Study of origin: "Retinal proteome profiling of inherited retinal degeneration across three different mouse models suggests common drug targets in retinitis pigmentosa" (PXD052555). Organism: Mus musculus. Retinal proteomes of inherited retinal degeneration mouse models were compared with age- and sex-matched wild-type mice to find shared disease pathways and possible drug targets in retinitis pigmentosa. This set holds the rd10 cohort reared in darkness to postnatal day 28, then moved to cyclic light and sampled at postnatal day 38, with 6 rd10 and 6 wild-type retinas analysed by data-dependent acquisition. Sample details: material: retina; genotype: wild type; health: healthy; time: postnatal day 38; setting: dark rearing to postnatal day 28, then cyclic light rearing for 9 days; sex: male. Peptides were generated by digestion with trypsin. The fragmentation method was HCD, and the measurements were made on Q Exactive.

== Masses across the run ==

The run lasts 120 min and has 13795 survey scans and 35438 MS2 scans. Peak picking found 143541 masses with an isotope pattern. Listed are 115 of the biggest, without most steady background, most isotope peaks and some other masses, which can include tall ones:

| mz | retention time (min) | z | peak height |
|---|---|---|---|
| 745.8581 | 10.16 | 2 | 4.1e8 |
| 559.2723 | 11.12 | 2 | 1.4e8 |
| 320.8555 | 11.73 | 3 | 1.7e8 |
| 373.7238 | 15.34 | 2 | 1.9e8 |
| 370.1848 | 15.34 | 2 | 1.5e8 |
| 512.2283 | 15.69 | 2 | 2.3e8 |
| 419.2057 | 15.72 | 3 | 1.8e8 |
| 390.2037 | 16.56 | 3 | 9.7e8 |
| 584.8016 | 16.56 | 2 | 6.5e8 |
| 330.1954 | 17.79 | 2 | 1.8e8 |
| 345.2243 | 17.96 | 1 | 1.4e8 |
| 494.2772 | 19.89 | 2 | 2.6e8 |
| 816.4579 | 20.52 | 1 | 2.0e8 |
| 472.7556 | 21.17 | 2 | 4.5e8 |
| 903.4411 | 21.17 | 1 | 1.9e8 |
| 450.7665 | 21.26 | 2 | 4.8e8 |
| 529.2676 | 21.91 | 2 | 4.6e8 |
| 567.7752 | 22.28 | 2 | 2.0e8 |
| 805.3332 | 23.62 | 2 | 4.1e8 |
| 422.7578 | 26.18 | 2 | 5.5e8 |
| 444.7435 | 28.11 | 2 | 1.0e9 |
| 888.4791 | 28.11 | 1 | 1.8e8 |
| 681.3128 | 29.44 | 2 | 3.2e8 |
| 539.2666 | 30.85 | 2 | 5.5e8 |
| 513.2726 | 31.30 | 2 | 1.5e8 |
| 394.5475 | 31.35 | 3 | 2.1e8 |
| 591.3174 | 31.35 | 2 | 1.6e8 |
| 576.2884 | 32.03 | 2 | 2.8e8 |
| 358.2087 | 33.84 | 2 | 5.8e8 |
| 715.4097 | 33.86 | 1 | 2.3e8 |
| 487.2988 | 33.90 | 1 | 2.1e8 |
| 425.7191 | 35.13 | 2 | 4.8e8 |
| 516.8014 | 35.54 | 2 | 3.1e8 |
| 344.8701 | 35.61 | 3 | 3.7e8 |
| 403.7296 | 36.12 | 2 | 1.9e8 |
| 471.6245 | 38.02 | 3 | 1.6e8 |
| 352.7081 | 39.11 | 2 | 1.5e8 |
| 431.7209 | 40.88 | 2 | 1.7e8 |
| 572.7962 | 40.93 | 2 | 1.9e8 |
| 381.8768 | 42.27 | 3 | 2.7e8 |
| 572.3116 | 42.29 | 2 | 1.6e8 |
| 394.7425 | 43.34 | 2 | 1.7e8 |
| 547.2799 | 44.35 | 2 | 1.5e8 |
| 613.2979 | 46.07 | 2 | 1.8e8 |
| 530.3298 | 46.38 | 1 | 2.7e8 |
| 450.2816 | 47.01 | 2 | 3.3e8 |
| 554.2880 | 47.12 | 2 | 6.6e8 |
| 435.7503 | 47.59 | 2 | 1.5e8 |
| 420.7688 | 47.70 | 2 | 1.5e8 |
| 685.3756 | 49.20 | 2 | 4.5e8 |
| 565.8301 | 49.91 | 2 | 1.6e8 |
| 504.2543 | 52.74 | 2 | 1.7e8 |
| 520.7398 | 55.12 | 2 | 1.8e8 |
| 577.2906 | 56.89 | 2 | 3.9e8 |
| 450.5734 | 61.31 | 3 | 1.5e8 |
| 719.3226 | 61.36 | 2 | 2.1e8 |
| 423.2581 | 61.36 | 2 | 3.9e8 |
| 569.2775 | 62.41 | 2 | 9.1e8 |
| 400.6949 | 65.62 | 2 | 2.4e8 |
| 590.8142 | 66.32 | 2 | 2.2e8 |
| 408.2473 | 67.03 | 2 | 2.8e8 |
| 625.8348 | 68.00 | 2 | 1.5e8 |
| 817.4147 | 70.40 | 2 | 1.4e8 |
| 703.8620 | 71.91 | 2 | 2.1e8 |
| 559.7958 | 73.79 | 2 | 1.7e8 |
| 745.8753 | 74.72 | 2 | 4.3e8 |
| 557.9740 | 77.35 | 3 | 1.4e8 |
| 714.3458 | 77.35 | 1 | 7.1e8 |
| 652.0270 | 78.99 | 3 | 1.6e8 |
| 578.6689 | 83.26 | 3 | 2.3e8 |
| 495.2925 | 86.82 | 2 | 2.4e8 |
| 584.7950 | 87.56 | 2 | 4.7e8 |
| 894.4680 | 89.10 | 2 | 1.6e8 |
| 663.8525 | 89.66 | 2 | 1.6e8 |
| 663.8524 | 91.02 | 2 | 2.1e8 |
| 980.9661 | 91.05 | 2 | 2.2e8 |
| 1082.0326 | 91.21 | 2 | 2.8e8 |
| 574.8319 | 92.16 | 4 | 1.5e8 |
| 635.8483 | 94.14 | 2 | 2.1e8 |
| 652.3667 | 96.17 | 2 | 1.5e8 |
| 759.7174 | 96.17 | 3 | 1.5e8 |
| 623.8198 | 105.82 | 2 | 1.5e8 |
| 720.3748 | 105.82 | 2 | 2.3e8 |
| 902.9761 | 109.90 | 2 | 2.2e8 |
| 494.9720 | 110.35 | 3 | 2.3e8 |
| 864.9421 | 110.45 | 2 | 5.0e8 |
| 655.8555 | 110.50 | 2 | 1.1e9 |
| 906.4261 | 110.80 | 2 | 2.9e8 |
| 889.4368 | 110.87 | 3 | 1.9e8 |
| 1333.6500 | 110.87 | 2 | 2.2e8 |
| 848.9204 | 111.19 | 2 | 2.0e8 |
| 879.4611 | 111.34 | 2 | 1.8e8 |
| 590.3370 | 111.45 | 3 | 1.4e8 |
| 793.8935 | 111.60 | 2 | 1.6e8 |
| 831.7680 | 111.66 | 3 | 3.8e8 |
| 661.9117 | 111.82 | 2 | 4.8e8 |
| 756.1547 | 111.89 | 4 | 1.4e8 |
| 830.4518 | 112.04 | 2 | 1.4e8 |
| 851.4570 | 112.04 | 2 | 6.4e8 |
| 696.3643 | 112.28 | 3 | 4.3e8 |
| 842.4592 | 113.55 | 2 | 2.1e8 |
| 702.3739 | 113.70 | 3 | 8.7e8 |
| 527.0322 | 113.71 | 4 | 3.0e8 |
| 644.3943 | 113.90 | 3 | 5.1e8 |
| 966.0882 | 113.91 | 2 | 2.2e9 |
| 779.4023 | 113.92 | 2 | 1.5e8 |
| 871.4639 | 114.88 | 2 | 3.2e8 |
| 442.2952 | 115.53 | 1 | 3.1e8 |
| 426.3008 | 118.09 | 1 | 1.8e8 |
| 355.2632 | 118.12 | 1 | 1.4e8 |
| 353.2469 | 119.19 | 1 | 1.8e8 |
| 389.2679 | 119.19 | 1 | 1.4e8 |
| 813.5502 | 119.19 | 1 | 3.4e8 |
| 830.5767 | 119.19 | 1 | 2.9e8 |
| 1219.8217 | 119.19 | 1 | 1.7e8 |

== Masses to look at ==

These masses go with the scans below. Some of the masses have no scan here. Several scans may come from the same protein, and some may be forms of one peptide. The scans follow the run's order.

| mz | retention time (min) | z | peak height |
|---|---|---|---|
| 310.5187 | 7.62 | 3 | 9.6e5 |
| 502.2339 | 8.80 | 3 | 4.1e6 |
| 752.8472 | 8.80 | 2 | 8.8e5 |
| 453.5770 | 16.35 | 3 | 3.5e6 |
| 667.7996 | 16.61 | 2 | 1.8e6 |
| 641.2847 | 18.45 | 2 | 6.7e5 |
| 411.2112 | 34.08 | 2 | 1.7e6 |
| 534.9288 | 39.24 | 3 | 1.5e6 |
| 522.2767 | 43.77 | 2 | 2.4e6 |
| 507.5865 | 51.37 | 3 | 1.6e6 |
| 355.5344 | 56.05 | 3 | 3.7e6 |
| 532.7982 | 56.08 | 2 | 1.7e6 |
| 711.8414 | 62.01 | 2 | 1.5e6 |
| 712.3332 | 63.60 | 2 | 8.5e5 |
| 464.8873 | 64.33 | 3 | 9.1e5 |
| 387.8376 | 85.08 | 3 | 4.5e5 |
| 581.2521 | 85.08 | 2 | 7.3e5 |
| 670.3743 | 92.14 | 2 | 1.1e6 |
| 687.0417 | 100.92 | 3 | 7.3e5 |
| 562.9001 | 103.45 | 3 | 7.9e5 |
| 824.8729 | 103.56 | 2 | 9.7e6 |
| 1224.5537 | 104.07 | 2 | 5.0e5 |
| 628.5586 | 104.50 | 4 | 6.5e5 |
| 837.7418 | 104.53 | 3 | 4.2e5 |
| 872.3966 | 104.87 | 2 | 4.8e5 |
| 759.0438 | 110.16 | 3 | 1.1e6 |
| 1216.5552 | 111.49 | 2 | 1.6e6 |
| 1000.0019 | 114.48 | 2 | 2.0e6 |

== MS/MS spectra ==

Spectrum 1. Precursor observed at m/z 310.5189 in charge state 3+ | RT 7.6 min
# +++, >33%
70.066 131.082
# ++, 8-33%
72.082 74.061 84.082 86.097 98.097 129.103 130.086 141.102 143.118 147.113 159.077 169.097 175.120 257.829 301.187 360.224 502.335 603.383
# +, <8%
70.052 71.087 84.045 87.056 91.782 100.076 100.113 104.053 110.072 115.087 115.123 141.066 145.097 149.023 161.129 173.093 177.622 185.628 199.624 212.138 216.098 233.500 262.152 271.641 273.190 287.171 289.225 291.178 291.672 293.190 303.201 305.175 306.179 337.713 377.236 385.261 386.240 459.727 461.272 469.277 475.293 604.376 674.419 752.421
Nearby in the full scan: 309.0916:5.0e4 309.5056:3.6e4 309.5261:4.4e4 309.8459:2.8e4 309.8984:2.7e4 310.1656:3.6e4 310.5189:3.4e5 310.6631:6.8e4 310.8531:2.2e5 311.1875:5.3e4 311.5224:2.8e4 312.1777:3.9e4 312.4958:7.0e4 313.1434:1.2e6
Possible sequences: {"K(me)SAPATGGVK": "very likely, 90%"}
Peak labels: 70.066 Imm-P | 72.082 Imm-V | 74.061 y1^2 | 84.082 Imm-K-NH3 | 115.123 a1 | 129.103 y1-H2O | 130.086 y1-NH3 | 131.082 SA-CO internal | 141.066 SA-H2O internal | 141.102 AP-CO internal | 145.097 AT-CO internal | 147.113 y1 | 159.077 SA internal | 169.097 AP internal | 173.093 AT internal | 199.624 b4^2 | 212.138 b2-H2O | 216.098 TGG internal | 273.190 a3 | 301.187 b3 | 303.201 y3 | 305.175 b7-H2O^2 | 306.179 y7-H2O^2 | 360.224 y4 | 461.272 y5 | 469.277 b5

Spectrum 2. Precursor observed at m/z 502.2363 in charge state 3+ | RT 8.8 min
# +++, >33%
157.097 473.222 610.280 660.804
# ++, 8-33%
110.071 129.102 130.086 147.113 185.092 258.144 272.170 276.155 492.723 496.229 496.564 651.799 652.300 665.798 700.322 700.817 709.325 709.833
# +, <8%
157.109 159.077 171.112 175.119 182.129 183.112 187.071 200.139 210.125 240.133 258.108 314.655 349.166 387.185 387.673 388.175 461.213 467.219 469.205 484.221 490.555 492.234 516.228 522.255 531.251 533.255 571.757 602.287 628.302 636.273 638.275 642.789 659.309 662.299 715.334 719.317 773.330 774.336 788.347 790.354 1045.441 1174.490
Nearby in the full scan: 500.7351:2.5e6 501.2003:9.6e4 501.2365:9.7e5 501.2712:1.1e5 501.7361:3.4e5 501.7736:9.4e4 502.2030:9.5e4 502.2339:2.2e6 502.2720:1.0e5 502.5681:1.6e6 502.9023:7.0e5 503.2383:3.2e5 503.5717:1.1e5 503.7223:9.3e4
Possible sequences: {"SPTTRGDAGEQEEK": "near certain, 99%"}
Peak labels: 129.102 y1-H2O | 130.086 y1-NH3 | 147.113 y1 | 157.097 a2 | 159.077 DA-CO internal | 185.092 b2 | 187.071 DA internal | 258.108 EQ internal | 258.144 a3 | 276.155 y2 | 349.166 b7-H2O^2 | 387.185 b4 | 388.175 y3-NH3 | 473.222 y13^3 | 496.229 prec-H2O^3 | 496.564 prec-H2O^3 isotope | 516.228 y4-NH3 | 533.255 y4 | 610.280 y11^2 | 628.302 PTTRGD internal | 651.799 y12-H2O^2 | 652.300 y12-H2O^2 isotope | 660.804 y12^2 | 662.299 y5 | 700.322 y13-H2O^2 | 700.817 y13-NH3^2 | 709.325 y13^2 | 709.833 y13^2 isotope | 715.334 b7 | 719.317 y6 | 773.330 y7-NH3 | 790.354 y7

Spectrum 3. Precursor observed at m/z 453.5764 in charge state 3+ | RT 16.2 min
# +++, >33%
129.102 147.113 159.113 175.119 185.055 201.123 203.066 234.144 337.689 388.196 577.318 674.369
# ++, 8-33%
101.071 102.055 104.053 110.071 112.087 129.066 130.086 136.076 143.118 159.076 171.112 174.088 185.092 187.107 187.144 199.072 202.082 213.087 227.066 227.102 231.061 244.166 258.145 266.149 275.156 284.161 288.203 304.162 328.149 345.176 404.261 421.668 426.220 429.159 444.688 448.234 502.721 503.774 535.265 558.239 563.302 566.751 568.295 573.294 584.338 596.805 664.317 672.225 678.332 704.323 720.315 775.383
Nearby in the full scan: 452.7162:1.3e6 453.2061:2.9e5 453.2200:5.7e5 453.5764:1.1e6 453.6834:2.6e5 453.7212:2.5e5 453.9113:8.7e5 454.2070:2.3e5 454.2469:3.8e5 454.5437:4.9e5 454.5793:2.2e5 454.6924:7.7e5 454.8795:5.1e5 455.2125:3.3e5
Possible sequences: {"KKPETPDSLESK": "near certain, 99%"}
Peak labels: 102.055 Imm-E | 129.102 b2^2 | 130.086 y1-NH3 | 147.113 y1 | 234.144 y2 | 284.161 b5-NH3^2 | 328.149 PET internal | 345.176 y3-H2O | 388.196 y7^2 | 563.302 y5 | 584.338 b5 | 678.332 y6 | 775.383 y7

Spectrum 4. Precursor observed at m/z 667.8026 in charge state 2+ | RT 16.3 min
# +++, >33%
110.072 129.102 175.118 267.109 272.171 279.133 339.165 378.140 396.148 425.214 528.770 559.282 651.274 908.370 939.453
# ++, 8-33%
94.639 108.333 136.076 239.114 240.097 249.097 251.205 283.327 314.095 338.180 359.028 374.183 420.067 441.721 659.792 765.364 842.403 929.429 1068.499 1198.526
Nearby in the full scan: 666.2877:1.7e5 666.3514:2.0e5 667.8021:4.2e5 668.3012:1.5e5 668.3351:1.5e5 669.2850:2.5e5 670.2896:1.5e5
Possible sequences: {"HEEPPADSAEPR": "near certain, 99%"}
Peak labels: 110.072 Imm-H | 175.118 y1 | 239.114 a2 | 249.097 b2-H2O | 267.109 b2 | 272.171 y2 | 378.140 b3-H2O | 396.148 b3 | 559.282 y5 | 842.403 y8 | 939.453 y9 | 1068.499 y10

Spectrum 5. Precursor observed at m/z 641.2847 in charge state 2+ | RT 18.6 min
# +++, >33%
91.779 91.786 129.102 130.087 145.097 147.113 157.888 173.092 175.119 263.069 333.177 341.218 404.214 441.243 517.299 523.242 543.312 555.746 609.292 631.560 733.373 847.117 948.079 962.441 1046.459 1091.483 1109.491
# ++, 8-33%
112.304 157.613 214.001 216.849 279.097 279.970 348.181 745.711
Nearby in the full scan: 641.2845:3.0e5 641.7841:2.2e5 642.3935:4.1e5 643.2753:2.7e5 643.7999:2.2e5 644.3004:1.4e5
Possible sequences: {"TAM(ox)DNSEIAGEK": "near certain, 99%"}
Peak labels: 129.102 y1-H2O | 130.087 y1-NH3 | 145.097 a2 | 147.113 y1 | 173.092 b2 | 333.177 y3 | 404.214 y4 | 517.299 y5 | 733.373 y7 | 962.441 y9 | 1091.483 y10-H2O | 1109.491 y10

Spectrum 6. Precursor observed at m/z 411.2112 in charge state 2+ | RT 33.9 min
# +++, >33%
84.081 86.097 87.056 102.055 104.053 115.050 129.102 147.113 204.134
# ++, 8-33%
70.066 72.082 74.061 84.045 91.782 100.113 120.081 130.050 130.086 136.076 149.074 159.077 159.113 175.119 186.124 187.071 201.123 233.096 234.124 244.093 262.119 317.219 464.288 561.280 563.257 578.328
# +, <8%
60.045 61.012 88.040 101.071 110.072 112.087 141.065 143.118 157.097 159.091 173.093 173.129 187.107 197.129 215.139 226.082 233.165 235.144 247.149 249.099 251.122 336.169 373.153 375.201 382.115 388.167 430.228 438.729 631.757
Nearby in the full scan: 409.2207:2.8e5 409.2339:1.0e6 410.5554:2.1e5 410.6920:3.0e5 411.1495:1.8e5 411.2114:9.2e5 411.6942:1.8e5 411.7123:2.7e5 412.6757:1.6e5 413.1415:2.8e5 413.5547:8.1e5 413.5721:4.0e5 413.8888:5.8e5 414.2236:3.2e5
Possible sequences: {"GGENFIGK": "near certain, 99%"}
Peak labels: 84.045 Imm-E-H2O | 84.081 Imm-K-NH3 | 86.097 Imm-L/I | 87.056 a2 | 102.055 Imm-E | 115.050 b2 | 120.081 Imm-F | 129.102 y1-H2O | 130.086 y1-NH3 | 147.113 y1 | 186.124 y2-H2O | 187.107 y2-NH3 | 204.134 y2 | 226.082 b3-H2O | 244.093 b3 | 317.219 y3 | 375.201 NFI internal | 464.288 y4 | 578.328 y5

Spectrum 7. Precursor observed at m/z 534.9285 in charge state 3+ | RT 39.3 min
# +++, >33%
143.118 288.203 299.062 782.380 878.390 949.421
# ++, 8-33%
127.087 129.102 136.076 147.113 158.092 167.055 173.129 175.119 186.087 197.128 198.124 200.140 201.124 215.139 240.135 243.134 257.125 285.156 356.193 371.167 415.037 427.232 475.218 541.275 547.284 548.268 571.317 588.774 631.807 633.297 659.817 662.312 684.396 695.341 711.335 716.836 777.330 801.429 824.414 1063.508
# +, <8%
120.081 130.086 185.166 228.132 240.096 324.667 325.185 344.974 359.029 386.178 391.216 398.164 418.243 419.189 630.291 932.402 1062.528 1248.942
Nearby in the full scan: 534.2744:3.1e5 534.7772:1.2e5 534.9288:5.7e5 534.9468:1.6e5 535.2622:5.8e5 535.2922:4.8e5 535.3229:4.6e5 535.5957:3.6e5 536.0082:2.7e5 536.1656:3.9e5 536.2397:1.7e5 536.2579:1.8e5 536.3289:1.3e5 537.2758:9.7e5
Possible sequences: {"(cam)-INAANIATDDERDK": "very likely, 90%"}
Peak labels: 129.102 y1-H2O | 130.086 y1-NH3 | 143.118 a1 | 147.113 y1 | 257.125 NAA internal | 285.156 b2 | 356.193 b3 | 371.167 NAAN internal | 418.243 y3 | 427.232 b4 | 475.218 y8^2 | 541.275 b5 | 547.284 y4 | 588.774 y10^2 | 659.817 y12^2 | 662.312 y5 | 716.836 y13^2 | 777.330 y6 | 878.390 y7 | 932.402 y8-NH3 | 949.421 y8

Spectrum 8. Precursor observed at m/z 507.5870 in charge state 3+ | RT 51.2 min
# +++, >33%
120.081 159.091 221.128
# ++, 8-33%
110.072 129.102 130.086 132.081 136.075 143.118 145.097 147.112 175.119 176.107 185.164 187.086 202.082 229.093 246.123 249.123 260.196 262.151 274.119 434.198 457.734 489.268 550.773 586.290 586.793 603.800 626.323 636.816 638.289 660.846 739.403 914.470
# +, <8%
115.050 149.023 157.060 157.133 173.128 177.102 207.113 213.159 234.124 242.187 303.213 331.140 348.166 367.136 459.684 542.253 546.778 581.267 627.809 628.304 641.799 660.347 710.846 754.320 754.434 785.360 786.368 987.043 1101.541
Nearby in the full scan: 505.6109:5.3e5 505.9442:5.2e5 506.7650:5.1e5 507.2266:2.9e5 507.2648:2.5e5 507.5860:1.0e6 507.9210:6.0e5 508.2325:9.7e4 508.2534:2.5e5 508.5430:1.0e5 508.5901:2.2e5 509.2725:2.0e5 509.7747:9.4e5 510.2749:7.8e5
Possible sequences: {"TFTAWC(cam)NSHLRK": "near certain, 99%"}
Peak labels: 110.072 Imm-H | 120.081 Imm-F | 129.102 y1-H2O | 130.086 y1-NH3 | 147.112 y1 | 159.091 Imm-W | 202.082 NS internal | 221.128 a2 | 249.123 b2 | 303.213 y2 | 457.734 y7^2 | 550.773 y8^2 | 586.290 y9^2 | 586.793 y9^2 isotope | 627.809 y10-H2O^2 | 628.304 y10-NH3^2 | 636.816 y10^2 | 754.434 y6
Probable second peptide in the scan: GGNFGFGDSR [z=2] - 115.050 b2 | 175.119 y1 | 229.093 b3 | 262.151 y2 | 434.198 y4 | 581.267 y5 | 638.289 y6 | 785.360 y7

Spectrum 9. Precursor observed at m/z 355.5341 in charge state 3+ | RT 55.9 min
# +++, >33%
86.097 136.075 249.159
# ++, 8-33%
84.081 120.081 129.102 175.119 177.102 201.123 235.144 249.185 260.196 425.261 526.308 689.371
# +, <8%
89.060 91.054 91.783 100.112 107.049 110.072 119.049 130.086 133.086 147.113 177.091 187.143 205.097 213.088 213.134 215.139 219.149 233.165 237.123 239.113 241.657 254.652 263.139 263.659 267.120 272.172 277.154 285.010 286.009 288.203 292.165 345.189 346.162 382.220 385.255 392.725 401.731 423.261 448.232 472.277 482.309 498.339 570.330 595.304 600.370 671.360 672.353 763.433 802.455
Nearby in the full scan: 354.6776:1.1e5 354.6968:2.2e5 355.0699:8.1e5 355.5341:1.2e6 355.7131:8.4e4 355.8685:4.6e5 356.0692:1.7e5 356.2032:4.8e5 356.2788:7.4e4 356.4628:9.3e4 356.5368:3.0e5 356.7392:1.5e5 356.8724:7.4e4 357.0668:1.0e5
Possible sequences: {"VYLYTHLR": "near certain, 99%"}
Peak labels: 86.097 Imm-L/I | 110.072 Imm-H | 136.075 Imm-Y | 175.119 y1 | 213.134 y3^2 | 235.144 a2 | 239.113 TH internal | 249.159 YL-CO internal | 254.652 y4-H2O^2 | 263.139 b2 | 263.659 y4^2 | 277.154 YL internal | 288.203 y2 | 345.189 y5^2 | 392.725 y6-H2O^2 | 401.731 y6^2 | 425.261 y3 | 526.308 y4 | 671.360 y5-H2O | 689.371 y5 | 802.455 y6

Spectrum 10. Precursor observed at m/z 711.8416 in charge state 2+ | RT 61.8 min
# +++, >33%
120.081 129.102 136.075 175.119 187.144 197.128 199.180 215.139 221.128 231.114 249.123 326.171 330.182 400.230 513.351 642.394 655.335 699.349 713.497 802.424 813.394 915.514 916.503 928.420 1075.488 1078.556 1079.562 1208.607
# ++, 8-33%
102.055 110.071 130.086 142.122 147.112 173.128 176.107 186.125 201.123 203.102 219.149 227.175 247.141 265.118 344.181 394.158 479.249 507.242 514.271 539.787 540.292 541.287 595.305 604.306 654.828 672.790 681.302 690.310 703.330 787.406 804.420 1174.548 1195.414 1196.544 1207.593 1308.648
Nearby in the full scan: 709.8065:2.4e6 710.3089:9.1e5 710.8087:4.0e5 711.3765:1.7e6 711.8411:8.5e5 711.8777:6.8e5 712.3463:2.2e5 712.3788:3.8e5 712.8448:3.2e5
Possible sequences: {"FTVFDNGQNPQR": "near certain, 99%"}
Peak labels: 120.081 Imm-F | 175.119 y1 | 221.128 a2 | 231.114 b2-H2O | 249.123 b2 | 330.182 b3-H2O | 400.230 y3 | 514.271 y4 | 699.349 y6 | 703.330 prec-NH3^2 | 813.394 y7 | 928.420 y8 | 1075.488 y9 | 1174.548 y10

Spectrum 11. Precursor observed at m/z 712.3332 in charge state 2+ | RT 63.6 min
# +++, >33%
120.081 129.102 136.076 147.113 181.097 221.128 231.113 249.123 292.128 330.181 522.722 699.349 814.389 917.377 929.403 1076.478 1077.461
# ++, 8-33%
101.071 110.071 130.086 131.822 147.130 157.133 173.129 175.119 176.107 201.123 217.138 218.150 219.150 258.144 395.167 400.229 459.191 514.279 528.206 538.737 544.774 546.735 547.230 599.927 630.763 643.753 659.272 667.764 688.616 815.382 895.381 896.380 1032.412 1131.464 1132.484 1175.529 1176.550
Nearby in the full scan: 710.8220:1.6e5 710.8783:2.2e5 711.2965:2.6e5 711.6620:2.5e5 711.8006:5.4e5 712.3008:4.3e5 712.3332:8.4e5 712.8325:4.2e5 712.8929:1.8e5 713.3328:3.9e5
Relative to scan 10, this peptide measures about 0.98 Da heavier. The peaks in common include that scan's b2, y1, y3, y4 and y6. Moved by the same mass: scan 10's y7 to 814.389, y8 to 929.403, y9 to 1076.478, y10 to 1175.529.
Possible sequences: {"FTVFDN(deam)GQNPQR": "near certain, 99%"}
Peak labels: 101.071 Imm-Q | 120.081 Imm-F | 173.129 TV-CO internal | 175.119 y1 | 201.123 TV internal | 221.128 a2 | 231.113 b2-H2O | 249.123 b2 | 330.181 b3-H2O | 400.229 y3 | 514.279 y4 | 538.737 y9^2 | 699.349 y6 | 814.389 y7 | 929.403 y8 | 1076.478 y9 | 1175.529 y10

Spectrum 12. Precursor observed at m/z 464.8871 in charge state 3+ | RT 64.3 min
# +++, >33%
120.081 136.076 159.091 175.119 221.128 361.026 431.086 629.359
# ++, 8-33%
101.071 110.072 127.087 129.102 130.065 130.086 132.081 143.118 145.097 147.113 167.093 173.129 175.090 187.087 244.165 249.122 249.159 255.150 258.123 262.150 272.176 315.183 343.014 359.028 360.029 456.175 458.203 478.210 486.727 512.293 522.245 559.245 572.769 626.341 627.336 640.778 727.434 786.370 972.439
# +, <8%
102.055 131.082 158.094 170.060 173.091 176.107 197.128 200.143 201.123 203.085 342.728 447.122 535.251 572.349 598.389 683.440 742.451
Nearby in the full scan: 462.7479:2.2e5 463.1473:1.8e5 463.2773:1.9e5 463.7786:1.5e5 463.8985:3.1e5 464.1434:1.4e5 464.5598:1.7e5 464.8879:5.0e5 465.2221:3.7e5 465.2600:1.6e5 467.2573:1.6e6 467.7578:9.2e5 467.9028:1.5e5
Against scan 8, the neutral mass is about 128.10 Da lighter. Shared peaks include scan 8's b2. Moved by the same mass, divided by the ion's charge: scan 8's y2 to 175.119 (y1 here), y6 to 626.341 (y5 here), y8^2 to 486.727 (y7^2 here), y9^2 to 522.245 (y8^2 here), y10^2 to 572.769 (y9^2 here).
Possible sequences: {"TFTAWC(cam)NSHLR": "near certain, 99%"}
Peak labels: 110.072 Imm-H | 120.081 Imm-F | 158.094 y1-NH3 | 159.091 Imm-W | 175.119 y1 | 221.128 a2 | 249.122 b2 | 478.210 y7-NH3^2 | 486.727 y7^2 | 512.293 y4 | 522.245 y8^2 | 572.769 y9^2 | 626.341 y5 | 786.370 y6 | 972.439 y7

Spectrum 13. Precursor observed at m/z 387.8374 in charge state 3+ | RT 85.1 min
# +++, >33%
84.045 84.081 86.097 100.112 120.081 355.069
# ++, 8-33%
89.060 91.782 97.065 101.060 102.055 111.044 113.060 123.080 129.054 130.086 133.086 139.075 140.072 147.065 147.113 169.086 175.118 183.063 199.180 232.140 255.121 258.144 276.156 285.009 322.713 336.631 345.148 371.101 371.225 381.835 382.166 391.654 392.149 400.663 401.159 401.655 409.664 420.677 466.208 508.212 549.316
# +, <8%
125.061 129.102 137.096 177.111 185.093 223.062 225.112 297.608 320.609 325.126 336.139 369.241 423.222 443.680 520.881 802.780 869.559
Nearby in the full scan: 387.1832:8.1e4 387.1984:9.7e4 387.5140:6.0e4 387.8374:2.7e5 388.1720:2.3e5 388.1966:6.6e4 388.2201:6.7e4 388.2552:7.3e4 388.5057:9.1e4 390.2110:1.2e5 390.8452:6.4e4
Possible sequences: {"ETLEEVFEK plus a calcium ion in place of two protons (+37.947 Da), site not determined": "very likely, 90%"}
Peak labels: 84.045 Imm-E-H2O | 84.081 Imm-K-NH3 | 86.097 Imm-L/I | 102.055 a1 | 120.081 Imm-F | 129.102 y1-H2O | 130.086 y1-NH3 | 147.113 y1 | 258.144 y2-H2O | 276.156 y2 | 336.139 y5-H2O^2 | 336.631 y5-NH3^2 | 345.148 y5^2 | 381.835 prec-H2O^3 | 382.166 prec-NH3^3 | 400.663 y6-H2O^2 | 401.159 y6-NH3^2 | 409.664 y6^2 | 423.222 y3 | 466.208 y7^2 | 508.212 y8-NH3^2

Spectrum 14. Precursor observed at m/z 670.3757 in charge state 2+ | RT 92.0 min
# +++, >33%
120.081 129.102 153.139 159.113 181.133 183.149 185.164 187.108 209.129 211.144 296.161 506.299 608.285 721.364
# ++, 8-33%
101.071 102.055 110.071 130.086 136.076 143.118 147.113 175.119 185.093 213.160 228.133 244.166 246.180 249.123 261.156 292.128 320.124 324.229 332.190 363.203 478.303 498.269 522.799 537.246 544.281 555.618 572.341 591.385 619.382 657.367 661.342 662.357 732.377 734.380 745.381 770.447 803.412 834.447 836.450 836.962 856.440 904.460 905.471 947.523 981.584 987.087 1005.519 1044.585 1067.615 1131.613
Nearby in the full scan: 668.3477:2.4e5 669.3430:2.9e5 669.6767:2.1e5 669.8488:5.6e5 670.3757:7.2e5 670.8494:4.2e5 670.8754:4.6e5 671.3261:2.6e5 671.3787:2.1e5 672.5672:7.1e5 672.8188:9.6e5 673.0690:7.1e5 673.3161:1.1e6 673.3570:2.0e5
Possible sequences: {"KTLYLQMSSLR": "very likely, 90%"}
Peak labels: 101.071 Imm-Q | 136.076 Imm-Y | 175.119 y1 | 478.303 a4 | 506.299 b4 | 591.385 a5 | 619.382 b5 | 721.364 y6 | 834.447 y7

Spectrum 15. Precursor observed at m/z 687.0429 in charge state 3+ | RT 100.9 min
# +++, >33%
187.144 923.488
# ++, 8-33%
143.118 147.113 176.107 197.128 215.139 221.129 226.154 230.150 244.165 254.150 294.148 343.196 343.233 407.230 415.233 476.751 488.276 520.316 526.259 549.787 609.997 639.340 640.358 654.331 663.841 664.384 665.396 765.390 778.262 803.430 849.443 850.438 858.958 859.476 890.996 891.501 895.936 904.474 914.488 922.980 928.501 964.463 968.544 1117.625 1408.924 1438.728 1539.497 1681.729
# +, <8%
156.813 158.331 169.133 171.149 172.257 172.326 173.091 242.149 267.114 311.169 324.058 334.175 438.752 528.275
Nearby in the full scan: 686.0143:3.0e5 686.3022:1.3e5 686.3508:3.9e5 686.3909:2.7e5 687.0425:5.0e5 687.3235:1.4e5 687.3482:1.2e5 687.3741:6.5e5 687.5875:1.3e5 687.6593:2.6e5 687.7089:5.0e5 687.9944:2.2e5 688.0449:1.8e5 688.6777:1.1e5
Possible sequences: {"TLQILRENLEEEAIIM(ox)K": "near certain, 99%"}
Peak labels: 147.113 y1 | 187.144 a2 | 197.128 b2-H2O | 215.139 b2 | 230.150 y2-CH4SO | 294.148 y2 | 343.196 b3 | 343.233 y3-CH4SO | 407.230 y3 | 520.316 y4 | 849.443 y7 | 850.438 y14-NH3^2 | 858.958 y14^2 | 890.996 y15-CH4SO^2 | 891.501 y15-CH4SO^2 isotope | 914.488 y15-NH3^2 | 922.980 y15^2 | 968.544 b8

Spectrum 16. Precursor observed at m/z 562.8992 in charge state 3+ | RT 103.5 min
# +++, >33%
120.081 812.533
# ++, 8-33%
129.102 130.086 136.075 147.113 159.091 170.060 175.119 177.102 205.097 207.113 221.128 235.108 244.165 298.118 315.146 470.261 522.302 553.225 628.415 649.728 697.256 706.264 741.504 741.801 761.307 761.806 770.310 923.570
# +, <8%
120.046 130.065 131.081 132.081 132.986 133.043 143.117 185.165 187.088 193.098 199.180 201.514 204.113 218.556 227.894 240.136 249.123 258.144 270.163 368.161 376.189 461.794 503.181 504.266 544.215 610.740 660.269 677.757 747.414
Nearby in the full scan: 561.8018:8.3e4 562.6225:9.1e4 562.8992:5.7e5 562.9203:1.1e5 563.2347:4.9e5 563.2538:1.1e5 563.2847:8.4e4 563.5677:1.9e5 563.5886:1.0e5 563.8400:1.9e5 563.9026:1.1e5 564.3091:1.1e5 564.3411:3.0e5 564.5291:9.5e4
Possible sequences: {"FGYVDFESAEDLEK, carrying a calcium ion in place of two protons (+37.947 Da) at an undetermined site": "very likely, 90%"}
Peak labels: 120.081 Imm-F | 129.102 y1-H2O | 130.086 y1-NH3 | 136.075 Imm-Y | 147.113 y1 | 177.102 a2 | 187.088 b2-H2O | 205.097 b2 | 258.144 y2-H2O | 368.161 b3 | 504.266 y4 | 544.215 y9-H2O^2 | 553.225 y9^2 | 610.740 y10^2 | 660.269 y11^2 | 741.801 y12^2 | 761.307 y13-H2O^2 | 761.806 y13-H2O^2 isotope | 770.310 y13^2

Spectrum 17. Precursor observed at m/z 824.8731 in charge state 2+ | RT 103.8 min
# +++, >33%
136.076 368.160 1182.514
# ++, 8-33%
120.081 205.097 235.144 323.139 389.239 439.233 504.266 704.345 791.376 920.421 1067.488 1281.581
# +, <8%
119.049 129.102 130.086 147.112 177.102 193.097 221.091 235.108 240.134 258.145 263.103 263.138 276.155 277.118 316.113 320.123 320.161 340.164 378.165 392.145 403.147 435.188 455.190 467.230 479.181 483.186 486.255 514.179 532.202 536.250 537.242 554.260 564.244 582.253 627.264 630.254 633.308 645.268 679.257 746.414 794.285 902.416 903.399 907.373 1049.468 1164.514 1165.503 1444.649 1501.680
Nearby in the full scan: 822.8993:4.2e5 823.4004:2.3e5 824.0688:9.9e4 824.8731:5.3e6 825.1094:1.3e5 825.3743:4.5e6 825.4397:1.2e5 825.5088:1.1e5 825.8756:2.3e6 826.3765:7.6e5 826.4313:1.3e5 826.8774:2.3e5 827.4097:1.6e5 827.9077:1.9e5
Compared with scan 16, the neutral mass is about 37.94 Da lighter. The peaks in common include scan 16's b2, b3, y1 and y4.
Possible sequences: {"FGYVDFESAEDLEK": "near certain, 99%"}
Peak labels: 120.081 Imm-F | 129.102 y1-H2O | 130.086 y1-NH3 | 136.076 Imm-Y | 147.112 y1 | 177.102 a2 | 193.097 GY-CO internal | 205.097 b2 | 221.091 GY internal | 235.108 DF-CO internal | 235.144 YV-CO internal | 258.145 y2-H2O | 263.103 DF internal | 263.138 YV internal | 276.155 y2 | 277.118 FE internal | 316.113 AED internal | 320.161 GYV internal | 340.164 a3 | 368.160 b3 | 378.165 YVD internal | 389.239 y3 | 392.145 DFE internal | 403.147 SAED internal | 435.188 GYVD internal | 439.233 a4 | 467.230 b4 | 486.255 y4-H2O | 504.266 y4 | 554.260 a5 | 564.244 b5-H2O | 582.253 b5 | 633.308 y5 | 704.345 y6 | 791.376 y7 | 902.416 y8-H2O | 903.399 y8-NH3 | 920.421 y8 | 1049.468 y9-H2O | 1067.488 y9 | 1164.514 y10-H2O | 1182.514 y10 | 1281.581 y11 | 1444.649 y12 | 1501.680 y13

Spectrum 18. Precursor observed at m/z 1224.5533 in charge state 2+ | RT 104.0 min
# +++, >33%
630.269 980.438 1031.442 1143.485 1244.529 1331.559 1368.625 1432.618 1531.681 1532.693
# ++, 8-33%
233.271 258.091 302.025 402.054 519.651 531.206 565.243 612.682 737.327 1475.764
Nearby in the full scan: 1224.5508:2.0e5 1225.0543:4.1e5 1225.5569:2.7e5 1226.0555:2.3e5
Possible sequences: {"LVSSPC(cam)C(cam)IVTSTYGWTANM(ox)ER": "very likely, 90%"}
Peak labels: 258.091 PC(cam) internal | 531.206 PC(cam)C(cam)I internal | 565.243 y4 | 630.269 PC(cam)C(cam)IV internal | 737.327 y6 | 980.438 y8 | 1031.442 y17^2 | 1143.485 y9 | 1244.529 y10 | 1331.559 y11 | 1432.618 y12 | 1531.681 y13 | 1532.693 y13 isotope

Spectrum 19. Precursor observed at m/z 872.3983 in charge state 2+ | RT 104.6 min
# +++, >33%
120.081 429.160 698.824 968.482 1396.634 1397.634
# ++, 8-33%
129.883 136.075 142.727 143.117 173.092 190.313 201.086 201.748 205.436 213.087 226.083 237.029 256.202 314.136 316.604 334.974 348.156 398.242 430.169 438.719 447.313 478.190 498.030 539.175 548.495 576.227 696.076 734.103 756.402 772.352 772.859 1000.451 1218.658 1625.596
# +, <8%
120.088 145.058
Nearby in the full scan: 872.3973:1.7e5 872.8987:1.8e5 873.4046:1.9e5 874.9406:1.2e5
Possible sequences: {"AEFPDTDPDTLGYFR": "very likely, 90%"}
Peak labels: 120.081 Imm-F | 136.075 Imm-Y | 173.092 a2 | 201.086 b2 | 314.136 PDT internal | 348.156 b3 | 429.160 PDTD internal | 698.824 y12^2 | 756.402 y6 | 772.352 y13^2 | 772.859 y13^2 isotope | 968.482 y8 | 1396.634 y12 | 1397.634 y12 isotope

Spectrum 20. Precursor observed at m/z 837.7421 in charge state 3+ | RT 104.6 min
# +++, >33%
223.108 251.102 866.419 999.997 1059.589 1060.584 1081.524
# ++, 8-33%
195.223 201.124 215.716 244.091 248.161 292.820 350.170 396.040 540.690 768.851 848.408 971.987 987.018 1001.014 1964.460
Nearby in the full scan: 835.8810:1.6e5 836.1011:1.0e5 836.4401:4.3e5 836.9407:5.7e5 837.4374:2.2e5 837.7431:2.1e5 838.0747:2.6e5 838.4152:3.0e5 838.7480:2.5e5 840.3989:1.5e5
Possible sequences: {"SYVYGPIPHTFDRDWVAMQTK": "very likely, 90%"}
Peak labels: 223.108 a2 | 248.161 y2 | 251.102 b2 | 350.170 b3 | 866.419 y14^2 | 999.997 y17^2 | 1081.524 y18^2

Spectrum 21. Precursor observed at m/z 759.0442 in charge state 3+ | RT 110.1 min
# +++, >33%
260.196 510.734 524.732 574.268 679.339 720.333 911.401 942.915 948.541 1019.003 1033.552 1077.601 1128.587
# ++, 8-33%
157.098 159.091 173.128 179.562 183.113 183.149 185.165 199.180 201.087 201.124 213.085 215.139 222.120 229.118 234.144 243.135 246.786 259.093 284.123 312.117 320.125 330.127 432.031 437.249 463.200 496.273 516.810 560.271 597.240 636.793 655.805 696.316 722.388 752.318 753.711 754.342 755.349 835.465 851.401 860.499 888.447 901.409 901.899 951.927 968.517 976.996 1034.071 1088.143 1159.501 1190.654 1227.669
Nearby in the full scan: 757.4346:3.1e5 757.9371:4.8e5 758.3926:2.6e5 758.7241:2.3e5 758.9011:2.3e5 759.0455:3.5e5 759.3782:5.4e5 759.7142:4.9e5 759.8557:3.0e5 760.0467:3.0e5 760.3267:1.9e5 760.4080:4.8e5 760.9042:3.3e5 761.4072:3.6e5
Possible sequences: {"C(pyrocam)RAPEVSQHVYQAYETILK": "likely, 70%"}
Peak labels: 260.196 y2 | 524.732 b9^2 | 574.268 b10^2 | 597.240 b5 | 655.805 b11^2 | 696.316 b6 | 755.349 b13^2 | 901.409 b15^2 | 911.401 b8 | 942.915 b16-H2O^2 | 951.927 b16^2 | 1128.587 y9 | 1227.669 y10

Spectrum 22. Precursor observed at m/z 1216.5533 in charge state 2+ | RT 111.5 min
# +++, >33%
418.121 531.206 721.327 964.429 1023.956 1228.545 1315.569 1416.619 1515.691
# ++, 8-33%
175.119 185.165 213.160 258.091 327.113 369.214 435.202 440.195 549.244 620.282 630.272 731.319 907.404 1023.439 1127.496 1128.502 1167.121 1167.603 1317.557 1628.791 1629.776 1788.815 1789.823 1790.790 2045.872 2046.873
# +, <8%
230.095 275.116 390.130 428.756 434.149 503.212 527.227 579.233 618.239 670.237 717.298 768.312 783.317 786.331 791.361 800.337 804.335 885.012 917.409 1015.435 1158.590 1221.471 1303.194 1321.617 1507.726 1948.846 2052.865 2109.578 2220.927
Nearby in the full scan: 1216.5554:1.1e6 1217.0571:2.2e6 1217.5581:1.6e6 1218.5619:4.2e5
Compared with scan 18, the neutral mass is about 16.00 Da lighter. Shifted by that mass: that scan's y4 to 549.244, y6 to 721.327, y8 to 964.429, y9 to 1127.496, y10 to 1228.545.
Possible sequences: {"LVSSPC(cam)C(cam)IVTSTYGWTANMER": "near certain, 99%"}
Peak labels: 175.119 y1 | 185.165 a2 | 213.160 b2 | 230.095 PC(cam)-CO internal | 258.091 PC(cam) internal | 369.214 b4-H2O | 418.121 PC(cam)C(cam) internal | 434.149 C(cam)C(cam)I internal | 435.202 y3 | 531.206 PC(cam)C(cam)I internal | 549.244 y4 | 620.282 y5 | 630.272 PC(cam)C(cam)IV internal | 721.327 y6 | 731.319 PC(cam)C(cam)IVT internal | 786.331 b7-H2O | 804.335 b7 | 907.404 y7 | 917.409 b8 | 964.429 y8 | 1023.439 y17^2 | 1127.496 y9 | 1128.502 y9 isotope | 1228.545 y10 | 1315.569 y11 | 1416.619 y12 | 1515.691 y13 | 1628.791 y14 | 1788.815 y15 | 1789.823 y15 isotope | 1948.846 y16 | 2045.872 y17 | 2046.873 y17 isotope

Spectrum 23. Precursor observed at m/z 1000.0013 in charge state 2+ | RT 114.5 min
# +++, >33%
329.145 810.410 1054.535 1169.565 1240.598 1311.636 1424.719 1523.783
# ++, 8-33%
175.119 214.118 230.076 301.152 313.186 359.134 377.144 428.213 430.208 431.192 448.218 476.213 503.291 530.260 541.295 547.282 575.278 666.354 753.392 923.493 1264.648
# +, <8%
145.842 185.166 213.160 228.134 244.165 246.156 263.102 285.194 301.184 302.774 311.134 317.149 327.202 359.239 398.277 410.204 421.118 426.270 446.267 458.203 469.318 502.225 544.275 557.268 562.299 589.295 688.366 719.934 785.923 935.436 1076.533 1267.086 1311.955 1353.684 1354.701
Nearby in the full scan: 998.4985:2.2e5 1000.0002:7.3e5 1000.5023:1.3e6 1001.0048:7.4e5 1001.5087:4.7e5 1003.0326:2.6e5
Possible sequences: {"FDGGVVIAADMLGSYGSLAR": "near certain, 99%"}
Peak labels: 175.119 y1 | 185.166 VI-CO internal | 213.160 VI internal | 214.118 GGV internal | 230.076 DGG internal | 246.156 y2 | 263.102 b2 | 313.186 GGVV internal | 329.145 DGGV internal | 359.134 b4-H2O | 359.239 y3 | 377.144 b4 | 431.192 ADML internal | 446.267 y4 | 448.218 a5 | 458.203 b5-H2O | 476.213 b5 | 503.291 y5 | 557.268 b6-H2O | 575.278 b6 | 666.354 y6 | 688.366 b7 | 753.392 y7 | 810.410 y8 | 923.493 y9 | 1054.535 y10 | 1169.565 y11 | 1240.598 y12 | 1311.636 y13 | 1424.719 y14 | 1523.783 y15

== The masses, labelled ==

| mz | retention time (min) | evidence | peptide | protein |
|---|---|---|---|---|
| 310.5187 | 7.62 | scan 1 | K(me)SAPATGGVK | H3c1 (or a close relative) |
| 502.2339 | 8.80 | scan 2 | SPTTRGDAGEQEEK | Kiaa0513 |
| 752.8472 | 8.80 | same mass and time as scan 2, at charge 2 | SPTTRGDAGEQEEK | Kiaa0513 |
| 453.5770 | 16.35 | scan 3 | KKPETPDSLESK | Tulp1 |
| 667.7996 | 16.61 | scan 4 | HEEPPADSAEPR | Tulp1 |
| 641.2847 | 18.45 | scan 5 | TAM(ox)DNSEIAGEK | Immt |
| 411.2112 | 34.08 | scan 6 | GGENFIGK | Tulp1 |
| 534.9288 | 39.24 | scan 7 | (cam)-INAANIATDDERDK | Atp1b2 |
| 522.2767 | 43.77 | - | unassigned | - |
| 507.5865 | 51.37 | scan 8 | TFTAWC(cam)NSHLRK | Actn4 (or a close relative) |
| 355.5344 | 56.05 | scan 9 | VYLYTHLR | Kiaa0513 |
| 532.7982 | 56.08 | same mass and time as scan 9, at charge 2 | VYLYTHLR | Kiaa0513 |
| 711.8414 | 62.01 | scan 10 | FTVFDNGQNPQR | Tulp1 |
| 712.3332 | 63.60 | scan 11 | FTVFDN(deam)GQNPQR | Tulp1 |
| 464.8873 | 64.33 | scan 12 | TFTAWC(cam)NSHLR | Actn4 (or a close relative) |
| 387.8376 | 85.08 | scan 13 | ETLEEVFEK with a calcium ion in place of two protons (+37.947 Da) (unlocalised) | Ncl |
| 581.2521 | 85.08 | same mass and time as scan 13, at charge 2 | ETLEEVFEK with a calcium ion in place of two protons (+37.947 Da) (unlocalised) | Ncl |
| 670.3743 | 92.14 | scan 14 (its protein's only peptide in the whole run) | KTLYLQMSSLR | Ighv5-2 (rests on one peptide) |
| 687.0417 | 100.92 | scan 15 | TLQILRENLEEEAIIM(ox)K | Ndufa13 |
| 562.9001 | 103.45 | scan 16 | FGYVDFESAEDLEK + a calcium ion in place of two protons (+37.947 Da) (site open) | Ncl |
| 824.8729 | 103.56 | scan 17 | FGYVDFESAEDLEK | Ncl |
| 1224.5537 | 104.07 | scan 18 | LVSSPC(cam)C(cam)IVTSTYGWTANM(ox)ER | Hsp90ab1 |
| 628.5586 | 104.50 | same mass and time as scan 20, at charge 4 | SYVYGPIPHTFDRDWVAMQTK | Cox4i1 |
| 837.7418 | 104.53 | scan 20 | SYVYGPIPHTFDRDWVAMQTK | Cox4i1 |
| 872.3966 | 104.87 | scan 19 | AEFPDTDPDTLGYFR | Rdh8 |
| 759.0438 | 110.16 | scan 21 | C(pyrocam)RAPEVSQHVYQAYETILK (uncertain) | Ap1b1, if the peptide is right |
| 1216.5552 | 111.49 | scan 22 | LVSSPC(cam)C(cam)IVTSTYGWTANMER | Hsp90ab1 |
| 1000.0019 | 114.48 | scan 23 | FDGGVVIAADMLGSYGSLAR | Psmb4 |

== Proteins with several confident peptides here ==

- Scans 2 and 9: 2 peptides of Uncharacterized protein KIAA0513 (Kiaa0513, Q8R0A7). These scans cover residues 285-292 and 319-332 of its 407 residues.
- Scans 3, 4, 6, 10 and 11: 4 peptides of Tubby-related protein 1 (Tulp1, Q9Z273). These scans cover residues 44-55, 66-77, 363-370 and 380-391 of its 543 residues.
- Scans 8 and 12: 2 peptides of Alpha-actinin-4 (Actn4, P57780). These scans cover residues 56-67 of its 912 residues. Each could also come from a close relative.
- Scans 13, 16 and 17: 2 peptides of Nucleolin (Ncl, P09405). These scans cover residues 351-364 and 501-509 of its 707 residues.